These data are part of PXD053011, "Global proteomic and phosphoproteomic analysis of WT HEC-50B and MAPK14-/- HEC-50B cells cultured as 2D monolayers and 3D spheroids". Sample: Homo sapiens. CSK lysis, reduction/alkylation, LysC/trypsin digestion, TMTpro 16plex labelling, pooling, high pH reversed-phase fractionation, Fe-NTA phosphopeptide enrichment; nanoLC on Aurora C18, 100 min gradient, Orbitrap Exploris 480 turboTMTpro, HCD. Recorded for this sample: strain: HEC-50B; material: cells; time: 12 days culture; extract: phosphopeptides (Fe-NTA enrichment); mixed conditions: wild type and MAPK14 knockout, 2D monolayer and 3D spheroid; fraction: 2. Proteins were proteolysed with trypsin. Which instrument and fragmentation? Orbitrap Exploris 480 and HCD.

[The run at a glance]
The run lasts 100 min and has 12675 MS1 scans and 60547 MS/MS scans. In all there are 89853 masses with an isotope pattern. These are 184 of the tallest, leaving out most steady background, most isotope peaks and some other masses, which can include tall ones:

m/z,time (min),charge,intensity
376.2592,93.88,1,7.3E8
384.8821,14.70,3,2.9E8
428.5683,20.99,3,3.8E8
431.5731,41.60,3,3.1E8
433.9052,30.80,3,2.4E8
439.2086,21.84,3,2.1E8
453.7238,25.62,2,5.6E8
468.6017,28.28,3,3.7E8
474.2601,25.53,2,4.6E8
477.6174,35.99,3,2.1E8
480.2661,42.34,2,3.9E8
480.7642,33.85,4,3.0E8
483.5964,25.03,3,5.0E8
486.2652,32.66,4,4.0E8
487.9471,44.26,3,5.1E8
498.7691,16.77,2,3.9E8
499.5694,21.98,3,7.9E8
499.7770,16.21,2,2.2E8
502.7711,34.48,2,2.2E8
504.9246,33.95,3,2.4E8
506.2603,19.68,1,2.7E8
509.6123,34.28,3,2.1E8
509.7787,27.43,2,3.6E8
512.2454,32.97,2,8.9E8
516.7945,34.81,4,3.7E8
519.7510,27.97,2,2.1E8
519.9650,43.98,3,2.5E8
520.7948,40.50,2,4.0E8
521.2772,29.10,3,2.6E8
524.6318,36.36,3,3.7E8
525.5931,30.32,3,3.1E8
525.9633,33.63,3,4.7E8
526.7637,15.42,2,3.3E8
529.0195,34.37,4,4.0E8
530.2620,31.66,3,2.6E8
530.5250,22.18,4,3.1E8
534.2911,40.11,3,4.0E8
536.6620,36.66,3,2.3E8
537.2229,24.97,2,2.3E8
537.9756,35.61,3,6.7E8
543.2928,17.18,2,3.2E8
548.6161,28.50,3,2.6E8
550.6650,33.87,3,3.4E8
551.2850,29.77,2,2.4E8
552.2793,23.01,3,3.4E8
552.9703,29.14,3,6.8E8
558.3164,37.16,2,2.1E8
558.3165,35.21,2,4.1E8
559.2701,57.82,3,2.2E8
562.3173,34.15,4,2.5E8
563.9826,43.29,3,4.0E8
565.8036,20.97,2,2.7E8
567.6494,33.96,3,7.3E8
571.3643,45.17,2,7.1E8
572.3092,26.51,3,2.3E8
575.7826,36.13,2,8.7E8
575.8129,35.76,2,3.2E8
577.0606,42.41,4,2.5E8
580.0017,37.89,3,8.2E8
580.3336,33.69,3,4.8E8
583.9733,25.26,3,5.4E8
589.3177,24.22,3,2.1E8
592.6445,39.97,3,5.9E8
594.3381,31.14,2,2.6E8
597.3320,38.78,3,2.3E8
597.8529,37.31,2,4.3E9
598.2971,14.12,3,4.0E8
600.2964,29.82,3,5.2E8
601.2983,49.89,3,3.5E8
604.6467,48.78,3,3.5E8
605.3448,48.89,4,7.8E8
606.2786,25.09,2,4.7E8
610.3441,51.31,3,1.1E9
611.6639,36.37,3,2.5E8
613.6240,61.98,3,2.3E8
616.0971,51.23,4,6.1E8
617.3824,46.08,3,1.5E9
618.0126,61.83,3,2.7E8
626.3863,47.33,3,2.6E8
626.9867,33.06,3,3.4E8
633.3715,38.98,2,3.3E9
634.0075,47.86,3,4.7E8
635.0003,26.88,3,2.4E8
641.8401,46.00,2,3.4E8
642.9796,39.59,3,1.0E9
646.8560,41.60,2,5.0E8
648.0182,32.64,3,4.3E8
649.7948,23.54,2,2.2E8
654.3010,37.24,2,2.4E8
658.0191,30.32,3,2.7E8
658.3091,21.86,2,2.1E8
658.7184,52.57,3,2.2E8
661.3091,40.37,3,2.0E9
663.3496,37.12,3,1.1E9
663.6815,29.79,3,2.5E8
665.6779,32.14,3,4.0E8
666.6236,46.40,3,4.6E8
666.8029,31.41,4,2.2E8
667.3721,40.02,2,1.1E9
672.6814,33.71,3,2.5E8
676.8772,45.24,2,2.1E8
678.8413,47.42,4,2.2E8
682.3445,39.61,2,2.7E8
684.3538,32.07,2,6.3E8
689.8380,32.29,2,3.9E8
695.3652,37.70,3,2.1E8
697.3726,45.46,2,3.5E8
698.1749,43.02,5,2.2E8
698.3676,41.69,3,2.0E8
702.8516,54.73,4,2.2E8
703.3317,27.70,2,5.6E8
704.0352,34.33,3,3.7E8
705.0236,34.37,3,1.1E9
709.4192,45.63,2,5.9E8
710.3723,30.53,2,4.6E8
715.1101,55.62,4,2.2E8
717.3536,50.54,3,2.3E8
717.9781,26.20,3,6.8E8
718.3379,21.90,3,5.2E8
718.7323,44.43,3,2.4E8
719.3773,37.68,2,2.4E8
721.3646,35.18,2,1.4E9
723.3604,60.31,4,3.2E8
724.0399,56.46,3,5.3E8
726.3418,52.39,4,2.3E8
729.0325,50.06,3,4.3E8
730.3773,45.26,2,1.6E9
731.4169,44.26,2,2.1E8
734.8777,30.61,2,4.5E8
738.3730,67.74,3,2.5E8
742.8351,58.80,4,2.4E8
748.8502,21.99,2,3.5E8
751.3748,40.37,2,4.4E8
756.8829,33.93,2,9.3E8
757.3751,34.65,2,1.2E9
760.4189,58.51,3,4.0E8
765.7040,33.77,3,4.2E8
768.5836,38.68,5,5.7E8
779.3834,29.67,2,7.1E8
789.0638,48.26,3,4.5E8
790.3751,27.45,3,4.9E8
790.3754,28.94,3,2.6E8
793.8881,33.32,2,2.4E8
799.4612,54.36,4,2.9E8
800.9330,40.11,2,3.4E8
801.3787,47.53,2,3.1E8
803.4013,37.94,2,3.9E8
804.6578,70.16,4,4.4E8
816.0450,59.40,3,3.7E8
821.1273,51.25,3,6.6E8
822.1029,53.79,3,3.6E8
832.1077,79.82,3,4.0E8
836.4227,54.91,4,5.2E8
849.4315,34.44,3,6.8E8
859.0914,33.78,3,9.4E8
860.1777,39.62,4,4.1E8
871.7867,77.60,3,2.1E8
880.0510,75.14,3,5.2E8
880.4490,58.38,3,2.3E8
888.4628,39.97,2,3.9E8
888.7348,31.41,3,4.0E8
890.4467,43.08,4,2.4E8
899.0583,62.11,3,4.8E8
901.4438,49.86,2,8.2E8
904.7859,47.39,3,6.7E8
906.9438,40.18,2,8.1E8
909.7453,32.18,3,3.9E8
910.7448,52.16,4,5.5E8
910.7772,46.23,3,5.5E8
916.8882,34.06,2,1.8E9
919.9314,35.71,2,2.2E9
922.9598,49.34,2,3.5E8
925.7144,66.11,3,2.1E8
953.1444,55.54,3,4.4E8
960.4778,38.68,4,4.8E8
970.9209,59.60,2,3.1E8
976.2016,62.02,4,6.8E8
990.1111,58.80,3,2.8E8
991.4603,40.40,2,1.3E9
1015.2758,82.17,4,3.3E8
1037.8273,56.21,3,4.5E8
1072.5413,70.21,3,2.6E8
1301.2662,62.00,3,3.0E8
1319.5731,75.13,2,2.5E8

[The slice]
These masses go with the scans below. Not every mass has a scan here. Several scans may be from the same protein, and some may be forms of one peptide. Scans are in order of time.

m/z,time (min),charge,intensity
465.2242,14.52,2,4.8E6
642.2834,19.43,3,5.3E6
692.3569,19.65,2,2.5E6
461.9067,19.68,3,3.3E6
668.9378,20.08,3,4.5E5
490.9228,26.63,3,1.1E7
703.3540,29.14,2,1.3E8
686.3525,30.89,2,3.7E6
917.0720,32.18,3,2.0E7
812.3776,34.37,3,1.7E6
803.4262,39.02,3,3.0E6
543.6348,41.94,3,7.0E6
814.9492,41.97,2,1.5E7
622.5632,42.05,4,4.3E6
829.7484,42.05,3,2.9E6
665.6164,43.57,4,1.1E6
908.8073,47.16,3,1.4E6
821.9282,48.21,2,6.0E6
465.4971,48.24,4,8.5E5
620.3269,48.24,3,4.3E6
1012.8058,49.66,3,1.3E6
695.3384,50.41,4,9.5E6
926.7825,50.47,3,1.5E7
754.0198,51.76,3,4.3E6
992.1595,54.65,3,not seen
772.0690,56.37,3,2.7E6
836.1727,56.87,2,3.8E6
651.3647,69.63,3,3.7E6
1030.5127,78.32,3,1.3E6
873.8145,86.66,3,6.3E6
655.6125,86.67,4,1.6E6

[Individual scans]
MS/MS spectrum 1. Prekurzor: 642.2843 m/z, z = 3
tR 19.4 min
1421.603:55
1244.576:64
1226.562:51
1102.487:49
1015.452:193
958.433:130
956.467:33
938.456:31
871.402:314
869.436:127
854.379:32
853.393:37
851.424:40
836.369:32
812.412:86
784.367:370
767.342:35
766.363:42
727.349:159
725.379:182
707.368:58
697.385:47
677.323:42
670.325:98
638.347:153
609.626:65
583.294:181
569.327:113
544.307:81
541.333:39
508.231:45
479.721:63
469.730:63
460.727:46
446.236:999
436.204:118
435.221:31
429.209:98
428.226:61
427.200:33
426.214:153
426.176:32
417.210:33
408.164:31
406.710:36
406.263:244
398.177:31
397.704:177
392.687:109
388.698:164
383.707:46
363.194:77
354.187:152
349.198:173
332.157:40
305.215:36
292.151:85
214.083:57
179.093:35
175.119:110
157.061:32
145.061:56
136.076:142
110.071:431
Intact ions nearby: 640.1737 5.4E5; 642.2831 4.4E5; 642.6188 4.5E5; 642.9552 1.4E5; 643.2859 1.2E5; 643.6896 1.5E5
Possible identities:
* [TMTpro]-TYS[Phospho]SSGSSGGSHPSSR (prob. 80%)
* [TMTpro]-TYSS[Phospho]SGSSGGSHPSSR (prob. 15%)
Localization is not certain.
Fragment ions under the best match: 110.071 immonium H, 136.076 immonium Y, 145.061 int(SG), 175.119 y1, 292.151 y5^2, 305.215 intact tag, 332.157 y3-NH3, 392.687 y8^2, 406.263 b1, 427.200 y9-H2O^2, 428.226 y4-H2O, 429.209 y4-NH3, 436.204 y9^2, 446.236 y4, 479.721 y10^2, 508.231 y11^2, 541.333 a2, 569.327 b2, 583.294 y5, 609.626 precursor-H3PO4^3, 638.347 b3-H3PO4, 670.325 y6, 725.379 b4-H3PO4, 727.349 y7, 766.363 y8-H2O, 767.342 y8-NH3, 784.367 y8, 812.412 b5-H3PO4, 853.393 y9-H2O, 854.379 y9-NH3, 869.436 b6-H3PO4, 871.402 y9, 956.467 b7-H3PO4, 958.433 y10, 1015.452 y11, 1102.487 y12, 1244.576 b11-H3PO4, 1421.603 y15-H3PO4

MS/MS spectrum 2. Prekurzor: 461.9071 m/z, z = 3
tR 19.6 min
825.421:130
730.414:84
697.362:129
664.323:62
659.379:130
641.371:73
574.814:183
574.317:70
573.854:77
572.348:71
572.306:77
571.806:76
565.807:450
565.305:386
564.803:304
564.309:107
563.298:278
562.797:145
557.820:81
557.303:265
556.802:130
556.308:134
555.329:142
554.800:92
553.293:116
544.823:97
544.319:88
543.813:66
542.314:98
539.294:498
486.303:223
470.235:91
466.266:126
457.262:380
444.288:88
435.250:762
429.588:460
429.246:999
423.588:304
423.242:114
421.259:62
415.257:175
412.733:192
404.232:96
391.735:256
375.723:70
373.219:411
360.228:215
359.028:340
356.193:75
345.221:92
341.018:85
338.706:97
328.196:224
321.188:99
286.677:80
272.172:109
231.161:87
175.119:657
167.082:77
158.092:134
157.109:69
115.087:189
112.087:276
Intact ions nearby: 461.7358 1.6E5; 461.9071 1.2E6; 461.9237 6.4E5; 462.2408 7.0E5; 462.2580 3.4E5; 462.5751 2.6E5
Possible identities:
* [TMTpro]-RQSAPS[Phospho]PTR (prob. 99%)
Fragment ions: 112.087 immonium R-NH3, 157.109 y1-H2O, 158.092 y1-NH3, 175.119 y1, 231.161 b1^2, 286.677 b2-NH3^2, 338.706 b3^2, 356.193 y3-NH3, 373.219 y3, 429.246 precursor-H3PO4^3, 457.262 b6-H3PO4^2, 539.294 y5-H3PO4, 556.308 b8-H3PO4^2, 572.348 b2-NH3, 659.379 b3-NH3, 697.362 y7-H3PO4, 730.414 b4-NH3, 825.421 y8-H3PO4

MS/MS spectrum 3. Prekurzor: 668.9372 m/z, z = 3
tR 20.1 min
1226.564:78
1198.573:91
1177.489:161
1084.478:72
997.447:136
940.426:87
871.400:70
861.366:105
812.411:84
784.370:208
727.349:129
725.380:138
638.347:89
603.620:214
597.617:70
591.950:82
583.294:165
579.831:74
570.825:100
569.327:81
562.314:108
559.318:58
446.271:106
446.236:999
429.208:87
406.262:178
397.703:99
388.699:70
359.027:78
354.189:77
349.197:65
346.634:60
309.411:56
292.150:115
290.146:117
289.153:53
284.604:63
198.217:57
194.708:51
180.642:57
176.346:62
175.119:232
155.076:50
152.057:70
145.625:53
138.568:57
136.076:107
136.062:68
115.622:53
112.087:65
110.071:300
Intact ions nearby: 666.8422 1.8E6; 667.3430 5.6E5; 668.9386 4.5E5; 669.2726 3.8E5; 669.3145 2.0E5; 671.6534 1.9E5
Possible identities:
* [TMTpro]-TYS[Phospho]SSGS[Phospho]SGGSHPSSR (prob. 55%)
* [TMTpro]-TYSS[Phospho]SGS[Phospho]SGGSHPSSR (prob. 30%)
* [TMTpro]-TYSSS[Phospho]GS[Phospho]SGGSHPSSR (prob. 5%)
Localization is not certain.
Fragment ions under the best match: 110.071 immonium H, 112.087 immonium R-NH3, 136.076 immonium Y, 175.119 y1, 292.150 y5^2, 406.262 b1, 429.208 y4-NH3, 446.236 y4, 569.327 b2, 583.294 y5, 638.347 b3-H3PO4, 725.380 b4-H3PO4, 727.349 y7, 784.370 y8, 812.411 b5-H3PO4, 871.400 y9, 940.426 y10-H3PO4, 997.447 y11-H3PO4, 1084.478 y12-H3PO4

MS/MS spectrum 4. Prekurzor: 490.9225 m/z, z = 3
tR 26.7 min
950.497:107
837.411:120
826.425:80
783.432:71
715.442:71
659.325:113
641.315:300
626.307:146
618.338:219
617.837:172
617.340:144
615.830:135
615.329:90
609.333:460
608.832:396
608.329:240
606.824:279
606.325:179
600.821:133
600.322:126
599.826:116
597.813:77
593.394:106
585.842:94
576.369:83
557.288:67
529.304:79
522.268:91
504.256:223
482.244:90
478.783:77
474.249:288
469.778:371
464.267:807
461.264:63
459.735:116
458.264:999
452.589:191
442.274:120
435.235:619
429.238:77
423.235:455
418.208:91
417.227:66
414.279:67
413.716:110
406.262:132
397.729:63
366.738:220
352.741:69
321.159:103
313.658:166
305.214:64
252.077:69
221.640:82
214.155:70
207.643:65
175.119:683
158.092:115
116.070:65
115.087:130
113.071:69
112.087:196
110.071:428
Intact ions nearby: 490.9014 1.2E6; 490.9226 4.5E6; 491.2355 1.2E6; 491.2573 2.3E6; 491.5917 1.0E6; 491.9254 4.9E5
Possible identities:
* [TMTpro]-TLGRHS[Phospho]PYR (prob. 99%)
Fragment ions: 110.071 immonium H, 112.087 immonium R-NH3, 158.092 y1-NH3, 175.119 y1, 305.214 intact tag, 321.159 y2-NH3, 366.738 b4^2, 406.262 b1, 417.227 y3-H2O, 418.208 y3-NH3, 435.235 y3, 458.264 precursor-H3PO4^3, 469.778 b6-H3PO4^2, 504.256 y4-H3PO4, 576.369 b3, 641.315 y5-H3PO4, 715.442 b4-NH3

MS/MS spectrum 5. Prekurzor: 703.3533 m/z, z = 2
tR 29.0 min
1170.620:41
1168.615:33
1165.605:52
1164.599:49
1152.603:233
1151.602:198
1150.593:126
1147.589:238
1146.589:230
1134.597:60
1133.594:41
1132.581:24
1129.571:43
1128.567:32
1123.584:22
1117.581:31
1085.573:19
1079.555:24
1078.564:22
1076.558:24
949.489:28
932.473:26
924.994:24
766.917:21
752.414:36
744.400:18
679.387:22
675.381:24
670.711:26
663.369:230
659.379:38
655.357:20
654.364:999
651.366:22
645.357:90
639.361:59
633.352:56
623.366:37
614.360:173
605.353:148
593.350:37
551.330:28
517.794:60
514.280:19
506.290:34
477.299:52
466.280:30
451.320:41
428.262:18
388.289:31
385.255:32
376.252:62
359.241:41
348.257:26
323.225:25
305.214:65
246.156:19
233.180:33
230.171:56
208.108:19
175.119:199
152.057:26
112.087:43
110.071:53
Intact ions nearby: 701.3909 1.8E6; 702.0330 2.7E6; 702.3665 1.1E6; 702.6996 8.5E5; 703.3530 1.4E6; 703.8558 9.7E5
Possible identities:
* [TMTpro]-ATSSTQS[Phospho]LAR (prob. 95%)
Fragment ions: 112.087 immonium R-NH3, 175.119 y1, 246.156 y2, 305.214 intact tag, 348.257 a1, 359.241 y3, 376.252 b1, 428.262 y4-H3PO4, 477.299 b2, 623.366 a4, 633.352 b4-H2O, 651.366 b4, 654.364 precursor-H3PO4^2, 744.400 y7-H3PO4, 752.414 b5, 932.473 y9-H3PO4, 949.489 b7-H3PO4

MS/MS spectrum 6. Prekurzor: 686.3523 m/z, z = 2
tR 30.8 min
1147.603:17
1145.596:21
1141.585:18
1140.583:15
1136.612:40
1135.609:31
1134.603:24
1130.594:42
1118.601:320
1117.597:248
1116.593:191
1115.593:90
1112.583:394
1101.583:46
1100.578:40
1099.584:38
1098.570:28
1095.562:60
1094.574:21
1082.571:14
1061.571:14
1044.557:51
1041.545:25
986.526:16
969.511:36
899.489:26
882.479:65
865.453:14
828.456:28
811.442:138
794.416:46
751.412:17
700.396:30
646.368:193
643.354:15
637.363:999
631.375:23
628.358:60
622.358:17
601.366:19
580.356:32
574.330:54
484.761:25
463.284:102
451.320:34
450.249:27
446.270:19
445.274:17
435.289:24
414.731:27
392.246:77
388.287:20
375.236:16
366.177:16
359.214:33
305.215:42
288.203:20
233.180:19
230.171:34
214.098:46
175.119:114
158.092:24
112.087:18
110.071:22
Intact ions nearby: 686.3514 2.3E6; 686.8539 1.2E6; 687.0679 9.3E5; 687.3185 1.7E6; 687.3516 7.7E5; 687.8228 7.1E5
Possible identities:
* [TMTpro]-SAPAS[Phospho]QASLR (prob. 99%)
Fragment ions: 112.087 immonium R-NH3, 158.092 y1-NH3, 175.119 y1, 288.203 y2, 305.215 intact tag, 375.236 y3, 392.246 b1, 435.289 a2, 445.274 b2-H2O, 446.270 y4, 463.284 b2, 574.330 y5, 631.375 b4, 637.363 precursor-H3PO4^2, 643.354 y6-H3PO4, 700.396 b5-H3PO4, 811.442 y8-H3PO4, 828.456 b6-H3PO4, 882.479 y9-H3PO4, 899.489 b7-H3PO4, 986.526 b8-H3PO4

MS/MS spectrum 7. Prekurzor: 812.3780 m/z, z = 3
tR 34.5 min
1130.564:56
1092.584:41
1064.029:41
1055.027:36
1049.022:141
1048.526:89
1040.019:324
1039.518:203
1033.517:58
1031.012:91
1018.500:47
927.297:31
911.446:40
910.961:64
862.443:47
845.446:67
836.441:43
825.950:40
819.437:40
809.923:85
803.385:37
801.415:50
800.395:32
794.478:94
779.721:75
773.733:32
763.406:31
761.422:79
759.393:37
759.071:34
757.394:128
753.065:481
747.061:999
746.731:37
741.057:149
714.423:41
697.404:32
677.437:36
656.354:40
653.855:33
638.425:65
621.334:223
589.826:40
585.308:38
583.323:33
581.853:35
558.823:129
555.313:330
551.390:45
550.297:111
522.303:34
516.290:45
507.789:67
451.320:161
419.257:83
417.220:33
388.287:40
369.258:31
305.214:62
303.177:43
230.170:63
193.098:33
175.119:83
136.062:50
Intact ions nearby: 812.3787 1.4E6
Possible identities:
* [TMTpro]-NMAPSQQS[Phospho]PVRTAS[Phospho]VNQR (prob. 70%)
* [TMTpro]-NMAPS[Phospho]QQSPVRTAS[Phospho]VNQR (prob. 25%)
Localization is not certain.
Fragment ions under the best match: 175.119 y1, 303.177 y2, 305.214 intact tag, 417.220 y3, 419.257 b1, 516.290 y4, 522.303 a2, 550.297 b2, 555.313 y10-H3PO4^2, 585.308 y5-H3PO4, 621.334 b3, 757.394 y7-H3PO4, 779.721 precursor-H3PO4^3, 1130.564 b8-H3PO4

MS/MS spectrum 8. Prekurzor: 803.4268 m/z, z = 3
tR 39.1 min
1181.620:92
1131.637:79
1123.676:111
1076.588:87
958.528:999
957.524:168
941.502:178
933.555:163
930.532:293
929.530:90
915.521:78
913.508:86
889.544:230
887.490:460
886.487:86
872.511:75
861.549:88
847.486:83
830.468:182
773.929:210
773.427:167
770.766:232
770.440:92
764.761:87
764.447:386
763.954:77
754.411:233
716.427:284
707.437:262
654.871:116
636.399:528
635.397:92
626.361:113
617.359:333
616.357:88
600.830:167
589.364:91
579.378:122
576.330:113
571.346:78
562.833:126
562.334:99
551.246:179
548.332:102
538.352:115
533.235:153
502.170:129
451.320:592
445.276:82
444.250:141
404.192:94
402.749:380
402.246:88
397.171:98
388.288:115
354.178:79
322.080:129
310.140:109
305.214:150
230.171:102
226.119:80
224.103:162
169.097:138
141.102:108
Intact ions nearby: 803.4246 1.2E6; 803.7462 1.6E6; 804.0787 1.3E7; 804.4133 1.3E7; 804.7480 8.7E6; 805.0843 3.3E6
Possible identities:
* [TMTpro]-RVSLEPHQGPGT[Phospho]PESK[TMTpro] picked at isotope +1 (prob. 99%)
Fragment ions: 305.214 intact tag, 445.276 b5^2, 451.320 y1, 538.352 y2, 562.334 b7^2, 562.833 b7^2 M+1, 617.359 b8-H2O^2, 626.361 b8^2, 654.871 b9^2, 764.447 y4, 770.440 precursor-H3PO4^3, 773.427 b12-H3PO4^2, 773.929 b12-H3PO4^2 M+1, 847.486 y5-H3PO4, 861.549 a5, 872.511 b5-NH3, 889.544 b5

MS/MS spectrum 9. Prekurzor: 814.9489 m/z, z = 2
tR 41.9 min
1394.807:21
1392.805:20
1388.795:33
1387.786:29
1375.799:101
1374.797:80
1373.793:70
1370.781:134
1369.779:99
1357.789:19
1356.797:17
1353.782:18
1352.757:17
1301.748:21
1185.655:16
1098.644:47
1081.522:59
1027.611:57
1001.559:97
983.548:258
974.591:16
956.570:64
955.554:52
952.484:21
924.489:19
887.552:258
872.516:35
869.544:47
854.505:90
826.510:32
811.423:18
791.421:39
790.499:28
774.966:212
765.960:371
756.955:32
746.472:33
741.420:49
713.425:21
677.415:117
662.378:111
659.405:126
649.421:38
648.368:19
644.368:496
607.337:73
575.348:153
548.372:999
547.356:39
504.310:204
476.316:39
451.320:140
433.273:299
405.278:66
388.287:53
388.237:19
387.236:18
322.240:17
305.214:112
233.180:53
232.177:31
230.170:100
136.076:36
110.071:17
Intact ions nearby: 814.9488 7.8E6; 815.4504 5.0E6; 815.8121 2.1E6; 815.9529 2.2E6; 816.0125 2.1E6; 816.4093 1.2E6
Possible identities:
* [TMTpro]-QAAS[Phospho]PLEPK[TMTpro] (prob. 99%)
Fragment ions: 305.214 intact tag, 387.236 y4-NH3^2, 405.278 a1, 433.273 b1, 451.320 y1, 476.316 a2, 504.310 b2, 547.356 a3, 548.372 y2, 575.348 b3, 644.368 b4-H3PO4, 659.405 y3-H2O, 677.415 y3, 741.420 b5-H3PO4, 765.960 precursor-H3PO4^2, 790.499 y4, 854.505 b6-H3PO4, 869.544 y5-H2O, 887.552 y5, 924.489 a6, 952.484 b6, 956.570 y6-H3PO4, 983.548 b7-H3PO4, 1027.611 y7-H3PO4, 1081.522 b7, 1098.644 y8-H3PO4

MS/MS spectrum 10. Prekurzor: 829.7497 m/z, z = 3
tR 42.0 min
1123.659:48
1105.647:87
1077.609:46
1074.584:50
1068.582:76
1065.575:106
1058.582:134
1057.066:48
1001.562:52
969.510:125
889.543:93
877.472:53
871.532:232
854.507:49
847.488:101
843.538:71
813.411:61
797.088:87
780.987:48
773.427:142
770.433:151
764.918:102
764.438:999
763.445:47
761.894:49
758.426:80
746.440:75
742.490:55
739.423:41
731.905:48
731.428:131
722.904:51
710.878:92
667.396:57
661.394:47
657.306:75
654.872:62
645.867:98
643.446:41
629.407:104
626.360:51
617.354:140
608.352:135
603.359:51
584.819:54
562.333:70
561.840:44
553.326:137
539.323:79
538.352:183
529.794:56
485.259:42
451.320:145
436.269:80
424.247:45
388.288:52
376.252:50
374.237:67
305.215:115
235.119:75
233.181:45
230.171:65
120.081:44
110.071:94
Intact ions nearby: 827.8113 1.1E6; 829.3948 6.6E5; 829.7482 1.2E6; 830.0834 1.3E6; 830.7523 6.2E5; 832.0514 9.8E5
Possible identities:
* [TMTpro]-RVS[Phospho]LEPHQGPGT[Phospho]PESK[TMTpro] (prob. 99%)
Fragment ions: 110.071 immonium H, 235.119 int(PH), 305.215 intact tag, 424.247 y5-H3PO4^2, 436.269 b5-H3PO4^2, 451.320 y1, 485.259 b5^2, 529.794 y8-H3PO4^2, 538.352 y2, 553.326 b7-H3PO4^2, 617.354 b8-H3PO4^2, 629.407 b3-H3PO4, 645.867 b9-H3PO4^2, 667.396 y3, 710.878 y11-H3PO4^2, 722.904 b11-H3PO4^2, 742.490 b4-H3PO4, 746.440 y4-H2O, 797.088 precursor-H3PO4^3, 813.411 b12-H3PO4^2, 847.488 y5-H3PO4, 871.532 b5-H3PO4, 969.510 b5, 1001.562 y7-H3PO4, 1058.582 y8-H3PO4, 1105.647 b7-H3PO4

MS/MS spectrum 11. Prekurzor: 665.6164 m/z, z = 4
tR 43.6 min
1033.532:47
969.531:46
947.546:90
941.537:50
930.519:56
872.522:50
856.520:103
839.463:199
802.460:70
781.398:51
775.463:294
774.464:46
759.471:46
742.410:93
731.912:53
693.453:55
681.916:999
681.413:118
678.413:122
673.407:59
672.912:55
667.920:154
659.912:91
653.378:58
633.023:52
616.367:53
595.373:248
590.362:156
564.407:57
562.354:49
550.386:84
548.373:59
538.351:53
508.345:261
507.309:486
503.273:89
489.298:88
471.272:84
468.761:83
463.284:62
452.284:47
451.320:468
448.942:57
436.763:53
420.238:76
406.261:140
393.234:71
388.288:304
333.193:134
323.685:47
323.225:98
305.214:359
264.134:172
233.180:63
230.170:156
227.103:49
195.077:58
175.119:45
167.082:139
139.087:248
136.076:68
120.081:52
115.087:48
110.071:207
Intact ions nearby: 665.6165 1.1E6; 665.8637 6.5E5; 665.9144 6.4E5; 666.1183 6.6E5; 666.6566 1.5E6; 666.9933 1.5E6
Possible identities:
* [TMTpro]-TTPPTQK[TMTpro]PPS[Phospho]PPM[Oxidation]SGK[TMTpro] (prob. 99%)
Fragment ions: 305.214 intact tag, 406.261 b1, 420.238 y5^2, 436.763 y6-CH4SO^2, 451.320 y1, 468.761 y6^2, 489.298 b2-H2O, 503.273 y7-H3PO4^2, 507.309 b2, 508.345 y2, 595.373 y3, 672.912 b7-H2O^2, 673.407 b7-NH3^2, 678.413 y4-CH4SO, 681.916 b7^2, 742.410 y4, 759.471 int(PTQK[TMTpro]), 774.464 a5, 775.463 y5-CH4SO, 802.460 b5, 839.463 y5, 856.520 int(PPTQK[TMTpro]), 872.522 y6-CH4SO, 930.519 b6

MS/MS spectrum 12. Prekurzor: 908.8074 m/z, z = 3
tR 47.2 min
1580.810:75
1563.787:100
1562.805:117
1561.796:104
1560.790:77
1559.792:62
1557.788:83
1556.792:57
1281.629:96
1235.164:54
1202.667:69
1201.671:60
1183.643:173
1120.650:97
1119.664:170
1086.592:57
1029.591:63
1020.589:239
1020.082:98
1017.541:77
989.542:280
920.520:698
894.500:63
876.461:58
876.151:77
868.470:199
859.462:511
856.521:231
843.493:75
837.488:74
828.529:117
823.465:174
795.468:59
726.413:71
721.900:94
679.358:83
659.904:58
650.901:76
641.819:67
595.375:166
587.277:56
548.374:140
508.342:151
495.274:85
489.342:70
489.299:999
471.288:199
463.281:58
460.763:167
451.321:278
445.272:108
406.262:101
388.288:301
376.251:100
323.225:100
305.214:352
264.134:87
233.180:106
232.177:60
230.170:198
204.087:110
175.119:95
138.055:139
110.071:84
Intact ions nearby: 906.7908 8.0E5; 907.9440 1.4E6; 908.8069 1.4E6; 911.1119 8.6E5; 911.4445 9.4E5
Possible identities:
* [TMTpro]-TT[Phospho]PPTQK[TMTpro]PPS[Phospho]PPMSGK[TMTpro] picked at isotope +1 (prob. 98%)
Fragment ions: 305.214 intact tag, 406.262 b1, 451.321 y1, 460.763 y6^2, 489.299 b2-H3PO4, 495.274 y7-H3PO4^2, 508.342 y2, 587.277 b2, 595.375 y3, 721.900 b7^2, 726.413 y4, 823.465 y5, 856.521 int(PPTQK[TMTpro]), 920.520 y6, 989.542 y7-H3PO4, 1020.082 y14-H3PO4^2, 1020.589 y14-H3PO4^2 M+1, 1086.592 y8-H3PO4, 1183.643 y9-H3PO4, 1281.629 y9

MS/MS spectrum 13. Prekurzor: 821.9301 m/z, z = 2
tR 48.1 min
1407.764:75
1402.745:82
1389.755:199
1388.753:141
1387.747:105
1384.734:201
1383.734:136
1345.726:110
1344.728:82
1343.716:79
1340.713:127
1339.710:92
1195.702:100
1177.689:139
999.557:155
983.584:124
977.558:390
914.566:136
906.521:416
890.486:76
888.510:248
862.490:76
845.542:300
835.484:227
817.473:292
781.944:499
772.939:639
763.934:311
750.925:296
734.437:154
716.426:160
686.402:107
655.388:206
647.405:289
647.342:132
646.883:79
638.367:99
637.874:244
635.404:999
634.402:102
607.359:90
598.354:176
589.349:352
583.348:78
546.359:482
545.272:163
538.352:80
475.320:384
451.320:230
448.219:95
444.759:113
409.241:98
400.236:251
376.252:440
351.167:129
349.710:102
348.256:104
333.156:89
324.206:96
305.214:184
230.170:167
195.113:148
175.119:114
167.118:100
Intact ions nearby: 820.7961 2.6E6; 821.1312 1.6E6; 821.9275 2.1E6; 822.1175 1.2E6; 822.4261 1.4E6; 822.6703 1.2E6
Possible identities:
* [TMTpro]-ATS[Phospho]GSSLPVGINR (prob. 80%)
* [TMTpro]-AT[Phospho]SGSSLPVGINR (prob. 5%)
Localization is not certain.
Fragment ions under the best match: 175.119 y1, 305.214 intact tag, 348.256 a1, 376.252 b1, 638.367 y6-NH3, 655.388 y6, 772.939 precursor-H3PO4^2, 890.486 b7-H3PO4, 999.557 y10

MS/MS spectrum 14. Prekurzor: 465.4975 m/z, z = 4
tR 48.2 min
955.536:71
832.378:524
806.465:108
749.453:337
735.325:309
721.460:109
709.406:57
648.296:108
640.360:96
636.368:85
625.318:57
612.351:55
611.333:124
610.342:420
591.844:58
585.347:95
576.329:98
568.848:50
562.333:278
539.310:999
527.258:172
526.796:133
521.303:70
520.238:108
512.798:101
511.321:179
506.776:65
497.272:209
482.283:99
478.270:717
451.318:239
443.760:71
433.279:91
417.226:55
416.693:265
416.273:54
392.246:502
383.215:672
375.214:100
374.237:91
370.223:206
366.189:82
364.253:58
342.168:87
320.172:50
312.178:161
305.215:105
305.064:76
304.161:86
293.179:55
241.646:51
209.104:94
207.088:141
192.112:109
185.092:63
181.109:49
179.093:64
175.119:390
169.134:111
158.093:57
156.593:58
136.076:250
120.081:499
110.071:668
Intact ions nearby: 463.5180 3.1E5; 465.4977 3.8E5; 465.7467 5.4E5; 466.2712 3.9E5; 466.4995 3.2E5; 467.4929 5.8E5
Possible identities:
* [TMTpro]-SFPLHS[Phospho]PVAGVAHR (prob. 98%)
Fragment ions: 110.071 immonium H, 120.081 immonium F, 156.593 y2^2, 158.093 y1-NH3, 175.119 y1, 181.109 int(AH-CO), 192.112 y3^2, 209.104 int(AH), 241.646 y4^2, 305.064 int(HS[Phospho]), 305.215 intact tag, 312.178 y2, 364.253 a1, 366.189 y3-NH3, 383.215 y3, 392.246 b1, 443.760 b5^2, 478.270 b6-H3PO4^2, 482.283 y4, 506.776 y10-H3PO4^2, 511.321 a2, 521.303 b2-H2O, 526.796 b7-H3PO4^2, 527.258 b6^2, 539.310 b2, 576.329 b8-H3PO4^2, 610.342 y6, 625.318 b8^2, 636.368 b3, 640.360 b10-H3PO4^2, 709.406 y7, 721.460 a4, 749.453 b4, 806.465 y8, 955.536 b6-H3PO4

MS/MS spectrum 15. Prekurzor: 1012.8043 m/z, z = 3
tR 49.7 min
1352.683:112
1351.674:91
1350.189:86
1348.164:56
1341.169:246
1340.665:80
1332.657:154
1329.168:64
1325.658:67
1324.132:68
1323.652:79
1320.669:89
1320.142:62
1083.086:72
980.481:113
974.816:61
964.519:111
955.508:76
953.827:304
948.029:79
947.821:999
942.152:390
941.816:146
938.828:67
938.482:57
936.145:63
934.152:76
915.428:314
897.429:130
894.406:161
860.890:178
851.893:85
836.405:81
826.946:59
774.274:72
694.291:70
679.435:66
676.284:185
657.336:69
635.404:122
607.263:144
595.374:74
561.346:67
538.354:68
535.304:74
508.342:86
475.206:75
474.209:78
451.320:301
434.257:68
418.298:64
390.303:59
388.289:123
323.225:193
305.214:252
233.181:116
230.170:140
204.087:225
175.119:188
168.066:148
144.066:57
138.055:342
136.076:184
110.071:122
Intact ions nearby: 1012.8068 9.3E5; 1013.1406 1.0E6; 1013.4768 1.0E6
Possible identities:
* [TMTpro]-LSK[TMTpro]S[Phospho]DEQLSSLDRDS[Phospho]GQC[Carbamidomethyl]SR (prob. 40%)
* [TMTpro]-LS[Phospho]K[TMTpro]SDEQLSSLDRDS[Phospho]GQC[Carbamidomethyl]SR (prob. 35%)
Localization is not certain.
Fragment ions under the best match: 175.119 y1, 305.214 intact tag, 390.303 a1, 418.298 b1, 474.209 y8-H3PO4^2, 561.346 b5-H3PO4^2, 607.263 y5, 676.284 y6-H3PO4, 774.274 y6, 1083.086 b14-H3PO4^2

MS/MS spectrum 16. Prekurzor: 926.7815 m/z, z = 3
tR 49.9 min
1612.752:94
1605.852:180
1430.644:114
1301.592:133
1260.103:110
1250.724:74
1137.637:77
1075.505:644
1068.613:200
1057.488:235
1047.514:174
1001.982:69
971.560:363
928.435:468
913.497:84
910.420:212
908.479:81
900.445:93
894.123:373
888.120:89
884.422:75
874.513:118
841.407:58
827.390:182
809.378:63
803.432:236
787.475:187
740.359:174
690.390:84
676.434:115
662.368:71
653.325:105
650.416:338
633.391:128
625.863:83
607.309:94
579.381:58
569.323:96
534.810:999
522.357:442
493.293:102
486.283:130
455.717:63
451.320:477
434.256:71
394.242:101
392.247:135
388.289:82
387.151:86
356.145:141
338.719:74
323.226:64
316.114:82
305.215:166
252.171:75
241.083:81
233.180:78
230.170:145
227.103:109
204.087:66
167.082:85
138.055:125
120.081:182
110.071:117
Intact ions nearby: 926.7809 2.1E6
Possible identities:
* [TMTpro]-STC[Carbamidomethyl]SSTFPEELS[Phospho]PPSHQAK[TMTpro] (prob. 99%)
Fragment ions: 110.071 immonium H, 120.081 immonium F, 227.103 int(PE), 305.215 intact tag, 356.145 int(PEE), 392.247 b1, 394.242 y4^2, 451.320 y1, 486.283 y6^2, 493.293 b2, 522.357 y2, 534.810 y7^2, 569.323 y8-H3PO4^2, 625.863 y9-H3PO4^2, 633.391 y3-NH3, 650.416 y3, 653.325 b3, 690.390 y10-H3PO4^2, 740.359 b4, 787.475 y4, 803.432 y12-H3PO4^2, 809.378 b5-H2O, 827.390 b5, 874.513 y5, 894.123 precursor-H3PO4^3, 900.445 a6, 910.420 b6-H2O, 928.435 b6, 971.560 y6, 1047.514 a7, 1057.488 b7-H2O, 1068.613 y7, 1075.505 b7, 1137.637 y8-H3PO4, 1250.724 y9-H3PO4, 1301.592 b9, 1430.644 b10, 1605.852 y12-H3PO4, 1612.752 b12-H3PO4

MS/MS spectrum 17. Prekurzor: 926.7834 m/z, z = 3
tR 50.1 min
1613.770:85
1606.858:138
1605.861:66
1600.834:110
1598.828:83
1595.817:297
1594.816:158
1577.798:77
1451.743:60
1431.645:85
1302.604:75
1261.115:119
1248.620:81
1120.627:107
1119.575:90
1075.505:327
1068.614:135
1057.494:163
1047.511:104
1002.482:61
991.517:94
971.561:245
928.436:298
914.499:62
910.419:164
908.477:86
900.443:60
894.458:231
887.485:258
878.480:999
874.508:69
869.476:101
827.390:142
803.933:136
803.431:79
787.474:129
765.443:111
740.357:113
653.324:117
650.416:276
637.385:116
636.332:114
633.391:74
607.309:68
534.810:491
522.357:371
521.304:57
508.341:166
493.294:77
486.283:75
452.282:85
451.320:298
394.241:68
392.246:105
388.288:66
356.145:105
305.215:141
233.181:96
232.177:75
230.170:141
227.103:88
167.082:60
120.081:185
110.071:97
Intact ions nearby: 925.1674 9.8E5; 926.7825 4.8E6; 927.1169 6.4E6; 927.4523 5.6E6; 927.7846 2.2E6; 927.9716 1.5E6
Same precursor as scan 16 and at about the same time. Shared peaks include scan 16's y3, y4, y4^2, y5, y6, y6^2, y7 and y7^2.
Possible identities:
* [TMTpro]-STC[Carbamidomethyl]SSTFPEELS[Phospho]PPSHQAK[TMTpro] (prob. 99%)
Fragment ions: 110.071 immonium H, 120.081 immonium F, 227.103 int(PE), 305.215 intact tag, 356.145 int(PEE), 392.246 b1, 394.241 y4^2, 451.320 y1, 486.283 y6^2, 493.294 b2, 522.357 y2, 534.810 y7^2, 633.391 y3-NH3, 650.416 y3, 653.324 b3, 740.357 b4, 787.474 y4, 803.431 y12-H3PO4^2, 803.933 y12-H3PO4^2 M+1, 827.390 b5, 874.508 y5, 900.443 a6, 910.419 b6-H2O, 928.436 b6, 971.561 y6, 1047.511 a7, 1057.494 b7-H2O, 1068.614 y7, 1075.505 b7, 1605.861 y12-H3PO4

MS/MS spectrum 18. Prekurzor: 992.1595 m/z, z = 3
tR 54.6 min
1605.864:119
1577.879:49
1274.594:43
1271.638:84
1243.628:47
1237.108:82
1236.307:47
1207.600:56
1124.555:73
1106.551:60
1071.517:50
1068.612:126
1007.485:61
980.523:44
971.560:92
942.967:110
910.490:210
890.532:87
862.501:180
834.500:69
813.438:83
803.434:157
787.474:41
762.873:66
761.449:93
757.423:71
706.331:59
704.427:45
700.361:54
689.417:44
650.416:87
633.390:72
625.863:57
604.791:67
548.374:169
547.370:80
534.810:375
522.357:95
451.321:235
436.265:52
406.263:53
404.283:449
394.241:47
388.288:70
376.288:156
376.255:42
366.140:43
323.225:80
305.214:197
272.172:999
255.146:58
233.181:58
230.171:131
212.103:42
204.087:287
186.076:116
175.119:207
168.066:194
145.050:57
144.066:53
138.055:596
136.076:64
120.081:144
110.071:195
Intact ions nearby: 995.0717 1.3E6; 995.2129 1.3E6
Relative to scan 17, this peptide measures about 196.13 Da heavier. The peaks in common include that scan's y1, y2, y3, y4, y4^2, y6, y7 and y7^2. Moved by the same mass: scan 17's b2 to 689.417 (b4 here), b6 to 1124.555 (b8 here), b7 to 1271.638 (b9 here).
Possible identities:
* [TMTpro]-VPSTC[Carbamidomethyl]SSTFPEELS[Phospho]PPSHQAK[TMTpro] (prob. 99%)
Fragment ions: 110.071 immonium H, 120.081 immonium F, 305.214 intact tag, 376.288 a1, 394.241 y4^2, 404.283 b1, 451.321 y1, 522.357 y2, 534.810 y7^2, 625.863 y9-H3PO4^2, 633.390 y3-NH3, 650.416 y3, 689.417 b4, 787.474 y4, 803.434 y12-H3PO4^2, 971.560 y6, 1068.612 y7, 1106.551 b8-H2O, 1124.555 b8, 1237.108 y20-H3PO4^2, 1243.628 a9, 1271.638 b9, 1605.864 y12-H3PO4

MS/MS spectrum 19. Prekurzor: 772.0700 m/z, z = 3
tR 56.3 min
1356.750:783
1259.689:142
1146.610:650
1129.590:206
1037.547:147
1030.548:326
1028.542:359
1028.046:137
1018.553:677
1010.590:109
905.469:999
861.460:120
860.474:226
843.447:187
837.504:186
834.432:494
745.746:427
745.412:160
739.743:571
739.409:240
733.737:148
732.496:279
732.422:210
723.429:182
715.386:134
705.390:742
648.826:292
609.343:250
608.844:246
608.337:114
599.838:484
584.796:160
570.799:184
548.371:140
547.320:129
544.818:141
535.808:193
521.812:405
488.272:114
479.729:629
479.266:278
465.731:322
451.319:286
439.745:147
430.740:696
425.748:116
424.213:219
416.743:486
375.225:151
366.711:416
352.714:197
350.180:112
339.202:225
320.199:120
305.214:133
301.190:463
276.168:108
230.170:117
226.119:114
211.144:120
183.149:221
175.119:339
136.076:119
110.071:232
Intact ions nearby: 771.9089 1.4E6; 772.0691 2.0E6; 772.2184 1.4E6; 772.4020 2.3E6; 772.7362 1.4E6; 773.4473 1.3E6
Possible identities:
* [TMTpro]-RAS[Phospho]MQPIQIAEGTGITTR (prob. 99%)
Fragment ions: 175.119 y1, 183.149 int(PI-CO), 211.144 int(PI), 226.119 int(QP), 276.168 y2, 301.190 b3-H3PO4^2, 305.214 intact tag, 339.202 int(QPI), 350.180 b3^2, 366.711 b4-H3PO4^2, 430.740 b5-H3PO4^2, 479.266 b6-H3PO4^2, 479.729 b5^2, 535.808 b7-H3PO4^2, 547.320 y5, 584.796 b7^2, 599.838 b8-H3PO4^2, 648.826 b8^2, 705.390 y7, 732.422 b4-H3PO4, 739.409 precursor-H3PO4^3, 739.743 precursor-H3PO4^3 M+1, 834.432 y8, 860.474 b5-H3PO4, 905.469 y9, 1018.553 y10, 1129.590 y11-NH3, 1146.610 y11, 1259.689 y12, 1356.750 y13

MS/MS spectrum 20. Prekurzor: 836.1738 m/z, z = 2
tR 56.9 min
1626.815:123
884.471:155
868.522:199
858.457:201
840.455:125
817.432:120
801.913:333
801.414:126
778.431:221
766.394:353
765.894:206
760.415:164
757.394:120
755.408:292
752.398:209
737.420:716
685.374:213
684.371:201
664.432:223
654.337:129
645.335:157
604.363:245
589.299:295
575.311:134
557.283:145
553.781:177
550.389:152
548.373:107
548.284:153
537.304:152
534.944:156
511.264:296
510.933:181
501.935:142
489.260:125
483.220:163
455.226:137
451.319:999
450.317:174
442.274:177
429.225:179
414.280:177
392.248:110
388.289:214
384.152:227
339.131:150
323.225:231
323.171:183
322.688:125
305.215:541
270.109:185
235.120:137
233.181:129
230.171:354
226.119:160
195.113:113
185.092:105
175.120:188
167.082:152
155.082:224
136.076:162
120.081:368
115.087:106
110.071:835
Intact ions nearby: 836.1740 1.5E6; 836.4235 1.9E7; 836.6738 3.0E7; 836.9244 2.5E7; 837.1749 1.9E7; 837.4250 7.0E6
Possible identities: unknown

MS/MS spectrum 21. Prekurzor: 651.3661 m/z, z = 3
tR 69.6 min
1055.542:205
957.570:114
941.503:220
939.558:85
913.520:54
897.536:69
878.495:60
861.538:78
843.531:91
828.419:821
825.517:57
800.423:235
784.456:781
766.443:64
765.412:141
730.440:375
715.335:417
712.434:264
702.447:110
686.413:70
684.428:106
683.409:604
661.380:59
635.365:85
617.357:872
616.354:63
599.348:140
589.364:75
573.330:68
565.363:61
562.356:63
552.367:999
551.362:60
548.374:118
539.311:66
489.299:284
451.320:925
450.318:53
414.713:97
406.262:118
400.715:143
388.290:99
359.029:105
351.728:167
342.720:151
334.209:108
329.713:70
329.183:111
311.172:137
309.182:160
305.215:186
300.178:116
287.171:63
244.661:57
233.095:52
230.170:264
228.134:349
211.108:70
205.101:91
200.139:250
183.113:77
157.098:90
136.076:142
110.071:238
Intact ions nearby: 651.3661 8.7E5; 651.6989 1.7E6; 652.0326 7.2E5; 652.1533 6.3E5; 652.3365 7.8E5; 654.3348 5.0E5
Possible identities:
* [TMTpro]-TT[Phospho]QIINITMTK[TMTpro] (prob. 98%)
Fragment ions: 200.139 int(IN-CO), 205.101 int(TM-CO), 228.134 int(IN), 233.095 int(TM), 305.215 intact tag, 311.172 int(NIT-H2O), 329.183 int(NIT), 406.262 b1, 451.320 y1, 489.299 b2-H3PO4, 552.367 y2, 617.357 b3-H3PO4, 683.409 y3, 715.335 b3, 730.440 b4-H3PO4, 766.443 y4-H2O, 784.456 y4, 800.423 a4, 828.419 b4, 843.531 b5-H3PO4, 897.536 y5, 941.503 b5, 957.570 b6-H3PO4, 1055.542 b6

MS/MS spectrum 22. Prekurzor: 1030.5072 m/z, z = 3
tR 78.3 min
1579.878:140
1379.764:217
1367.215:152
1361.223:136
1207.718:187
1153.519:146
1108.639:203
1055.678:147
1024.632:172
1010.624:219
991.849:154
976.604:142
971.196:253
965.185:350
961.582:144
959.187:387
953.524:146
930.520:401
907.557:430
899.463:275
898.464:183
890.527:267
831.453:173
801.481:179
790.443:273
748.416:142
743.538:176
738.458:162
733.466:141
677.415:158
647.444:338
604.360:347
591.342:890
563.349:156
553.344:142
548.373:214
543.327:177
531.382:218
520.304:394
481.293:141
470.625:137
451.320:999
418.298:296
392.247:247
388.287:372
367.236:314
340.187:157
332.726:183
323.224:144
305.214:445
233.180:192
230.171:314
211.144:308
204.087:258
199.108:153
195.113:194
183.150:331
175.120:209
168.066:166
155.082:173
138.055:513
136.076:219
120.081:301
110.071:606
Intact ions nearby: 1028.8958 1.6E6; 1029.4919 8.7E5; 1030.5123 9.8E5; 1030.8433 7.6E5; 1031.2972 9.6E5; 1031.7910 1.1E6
Possible identities:
* [TMTpro]-SQAPLESS[Phospho]LDSLGDVFLDS[Phospho]GRK[TMTpro] (prob. 50%)
* [TMTpro]-SQAPLES[Phospho]SLDSLGDVFLDS[Phospho]GRK[TMTpro] (prob. 45%)
Localization is not certain.
Fragment ions under the best match: 120.081 immonium F, 305.214 intact tag, 332.726 y3^2, 340.187 int(PLE), 367.236 y4-H3PO4^2, 392.247 b1, 451.320 y1, 481.293 y6-H3PO4^2, 520.304 b2, 563.349 a3, 591.342 b3, 604.360 y8-H3PO4^2, 733.466 y4-H3PO4, 790.443 y12-H3PO4^2, 801.481 b5, 930.520 b6, 961.582 y6-H3PO4, 1108.639 y7-H3PO4, 1207.718 y8-H3PO4, 1379.764 y10-H3PO4, 1579.878 y12-H3PO4

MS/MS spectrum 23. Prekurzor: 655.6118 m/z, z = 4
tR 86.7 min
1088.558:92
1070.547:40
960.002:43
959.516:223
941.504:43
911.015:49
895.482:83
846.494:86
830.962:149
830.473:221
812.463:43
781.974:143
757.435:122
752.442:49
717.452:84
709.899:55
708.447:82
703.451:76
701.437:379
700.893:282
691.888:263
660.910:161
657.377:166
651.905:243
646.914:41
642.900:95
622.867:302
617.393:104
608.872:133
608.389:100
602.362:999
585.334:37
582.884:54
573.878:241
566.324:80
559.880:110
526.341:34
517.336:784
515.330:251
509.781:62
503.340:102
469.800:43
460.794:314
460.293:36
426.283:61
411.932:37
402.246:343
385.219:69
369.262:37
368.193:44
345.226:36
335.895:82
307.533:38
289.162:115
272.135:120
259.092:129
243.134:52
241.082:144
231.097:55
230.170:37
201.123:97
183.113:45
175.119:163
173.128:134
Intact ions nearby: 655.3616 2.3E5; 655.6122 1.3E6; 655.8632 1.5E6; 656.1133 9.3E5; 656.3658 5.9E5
Possible identities:
* [TMTpro]-K[TMTpro]NS[Phospho]LISSLEEEVSILNR (prob. 99%)
Fragment ions: 173.128 int(IS-CO), 175.119 y1, 183.113 int(IS-H2O), 201.123 int(IS), 231.097 int(EE-CO), 241.082 int(EE-H2O), 243.134 int(LE), 259.092 int(EE), 272.135 y2-NH3, 289.162 y2, 369.262 b1^2, 385.219 y3-NH3, 402.246 y3, 426.283 b2^2, 460.794 b3-H3PO4^2, 509.781 b3^2, 515.330 y4, 517.336 b4-H3PO4^2, 566.324 b4^2, 573.878 b5-H3PO4^2, 585.334 y5-NH3, 602.362 y5, 617.393 b6-H3PO4^2, 622.867 b5^2, 657.377 b6-H2O^2, 660.910 b7-H3PO4^2, 700.893 b7-H2O^2, 701.437 y6, 709.899 b7^2, 717.452 b8-H3PO4^2, 757.435 b8-H2O^2, 781.974 b9-H3PO4^2, 812.463 y7-H2O, 830.473 y7, 830.962 b9^2, 846.494 b10-H3PO4^2, 895.482 b10^2, 911.015 b11-H3PO4^2, 941.504 y8-H2O, 959.516 y8, 960.002 b11^2, 1070.547 y9-H2O, 1088.558 y9

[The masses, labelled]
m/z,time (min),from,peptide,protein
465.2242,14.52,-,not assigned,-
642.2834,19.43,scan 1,[TMTpro]-TYS[Phospho]SSGSSGGSHPSSR (site uncertain),ABI2
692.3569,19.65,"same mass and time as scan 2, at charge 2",[TMTpro]-RQSAPS[Phospho]PTR,RAPGEF1
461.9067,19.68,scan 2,[TMTpro]-RQSAPS[Phospho]PTR,RAPGEF1
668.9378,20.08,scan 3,[TMTpro]-TYS[Phospho]SSGS[Phospho]SGGSHPSSR (site uncertain),ABI2
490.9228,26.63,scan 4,[TMTpro]-TLGRHS[Phospho]PYR,ABI2
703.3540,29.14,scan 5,[TMTpro]-ATSSTQS[Phospho]LAR,NUMA1
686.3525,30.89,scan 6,[TMTpro]-SAPAS[Phospho]QASLR,NUMA1
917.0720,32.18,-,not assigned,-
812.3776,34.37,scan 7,[TMTpro]-NMAPSQQS[Phospho]PVRTAS[Phospho]VNQR (site uncertain),ABI2
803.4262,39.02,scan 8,[TMTpro]-RVSLEPHQGPGT[Phospho]PESK[TMTpro] picked at isotope +1,NUMA1
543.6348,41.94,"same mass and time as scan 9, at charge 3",[TMTpro]-QAAS[Phospho]PLEPK[TMTpro],NUMA1
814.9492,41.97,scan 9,[TMTpro]-QAAS[Phospho]PLEPK[TMTpro],NUMA1
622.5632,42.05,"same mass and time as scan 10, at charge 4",[TMTpro]-RVS[Phospho]LEPHQGPGT[Phospho]PESK[TMTpro],NUMA1
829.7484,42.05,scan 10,[TMTpro]-RVS[Phospho]LEPHQGPGT[Phospho]PESK[TMTpro],NUMA1
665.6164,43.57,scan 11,[TMTpro]-TTPPTQK[TMTpro]PPS[Phospho]PPM[Oxidation]SGK[TMTpro],ABI2
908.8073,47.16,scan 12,[TMTpro]-TT[Phospho]PPTQK[TMTpro]PPS[Phospho]PPMSGK[TMTpro] picked at isotope +1,ABI2
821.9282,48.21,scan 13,[TMTpro]-ATS[Phospho]GSSLPVGINR (site uncertain),RAPGEF1
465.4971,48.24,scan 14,[TMTpro]-SFPLHS[Phospho]PVAGVAHR,NEURL4
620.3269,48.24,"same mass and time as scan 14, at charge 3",[TMTpro]-SFPLHS[Phospho]PVAGVAHR,NEURL4
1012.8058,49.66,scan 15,[TMTpro]-LSK[TMTpro]S[Phospho]DEQLSSLDRDS[Phospho]GQC[Carbamidomethyl]SR (only a guess),"RAPGEF1, if the peptide is right"
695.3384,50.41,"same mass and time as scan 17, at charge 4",[TMTpro]-STC[Carbamidomethyl]SSTFPEELS[Phospho]PPSHQAK[TMTpro],NUMA1
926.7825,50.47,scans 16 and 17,[TMTpro]-STC[Carbamidomethyl]SSTFPEELS[Phospho]PPSHQAK[TMTpro],NUMA1
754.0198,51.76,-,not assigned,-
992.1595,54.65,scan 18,[TMTpro]-VPSTC[Carbamidomethyl]SSTFPEELS[Phospho]PPSHQAK[TMTpro],NUMA1
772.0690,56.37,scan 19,[TMTpro]-RAS[Phospho]MQPIQIAEGTGITTR,NUMA1
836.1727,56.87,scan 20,not assigned,-
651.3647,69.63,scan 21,[TMTpro]-TT[Phospho]QIINITMTK[TMTpro],NUMA1
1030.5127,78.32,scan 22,[TMTpro]-SQAPLESS[Phospho]LDSLGDVFLDS[Phospho]GRK[TMTpro] (site uncertain),NUMA1
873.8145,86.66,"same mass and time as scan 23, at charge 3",[TMTpro]-K[TMTpro]NS[Phospho]LISSLEEEVSILNR,NUMA1
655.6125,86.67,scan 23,[TMTpro]-K[TMTpro]NS[Phospho]LISSLEEEVSILNR,NUMA1

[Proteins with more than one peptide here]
- Scans 1, 3, 4, 7, 11 and 12: 4 peptides of Abl interactor 2 (ABI2, Q9NYB9). These scans cover residues 174-189, 191-199, 220-237 and 240-255 of its 513 residues.
- Scans 2 and 13: 2 peptides of Rap guanine nucleotide exchange factor 1 (RAPGEF1, Q13905). These scans cover residues 291-299 and 309-321 of its 1077 residues. Scan 15 may belong here too.
- Scans 5, 6, 8, 9, 10, 16, 17, 18, 19, 21, 22 and 23: 10 peptides of Nuclear mitotic apparatus protein 1 (NUMA1, Q14980). These scans cover residues 156-176, 268-276, 1223-1239, 1782-1803, 1811-1821, 1840-1859, 1967-1984 and 1989-2004 of its 2115 residues.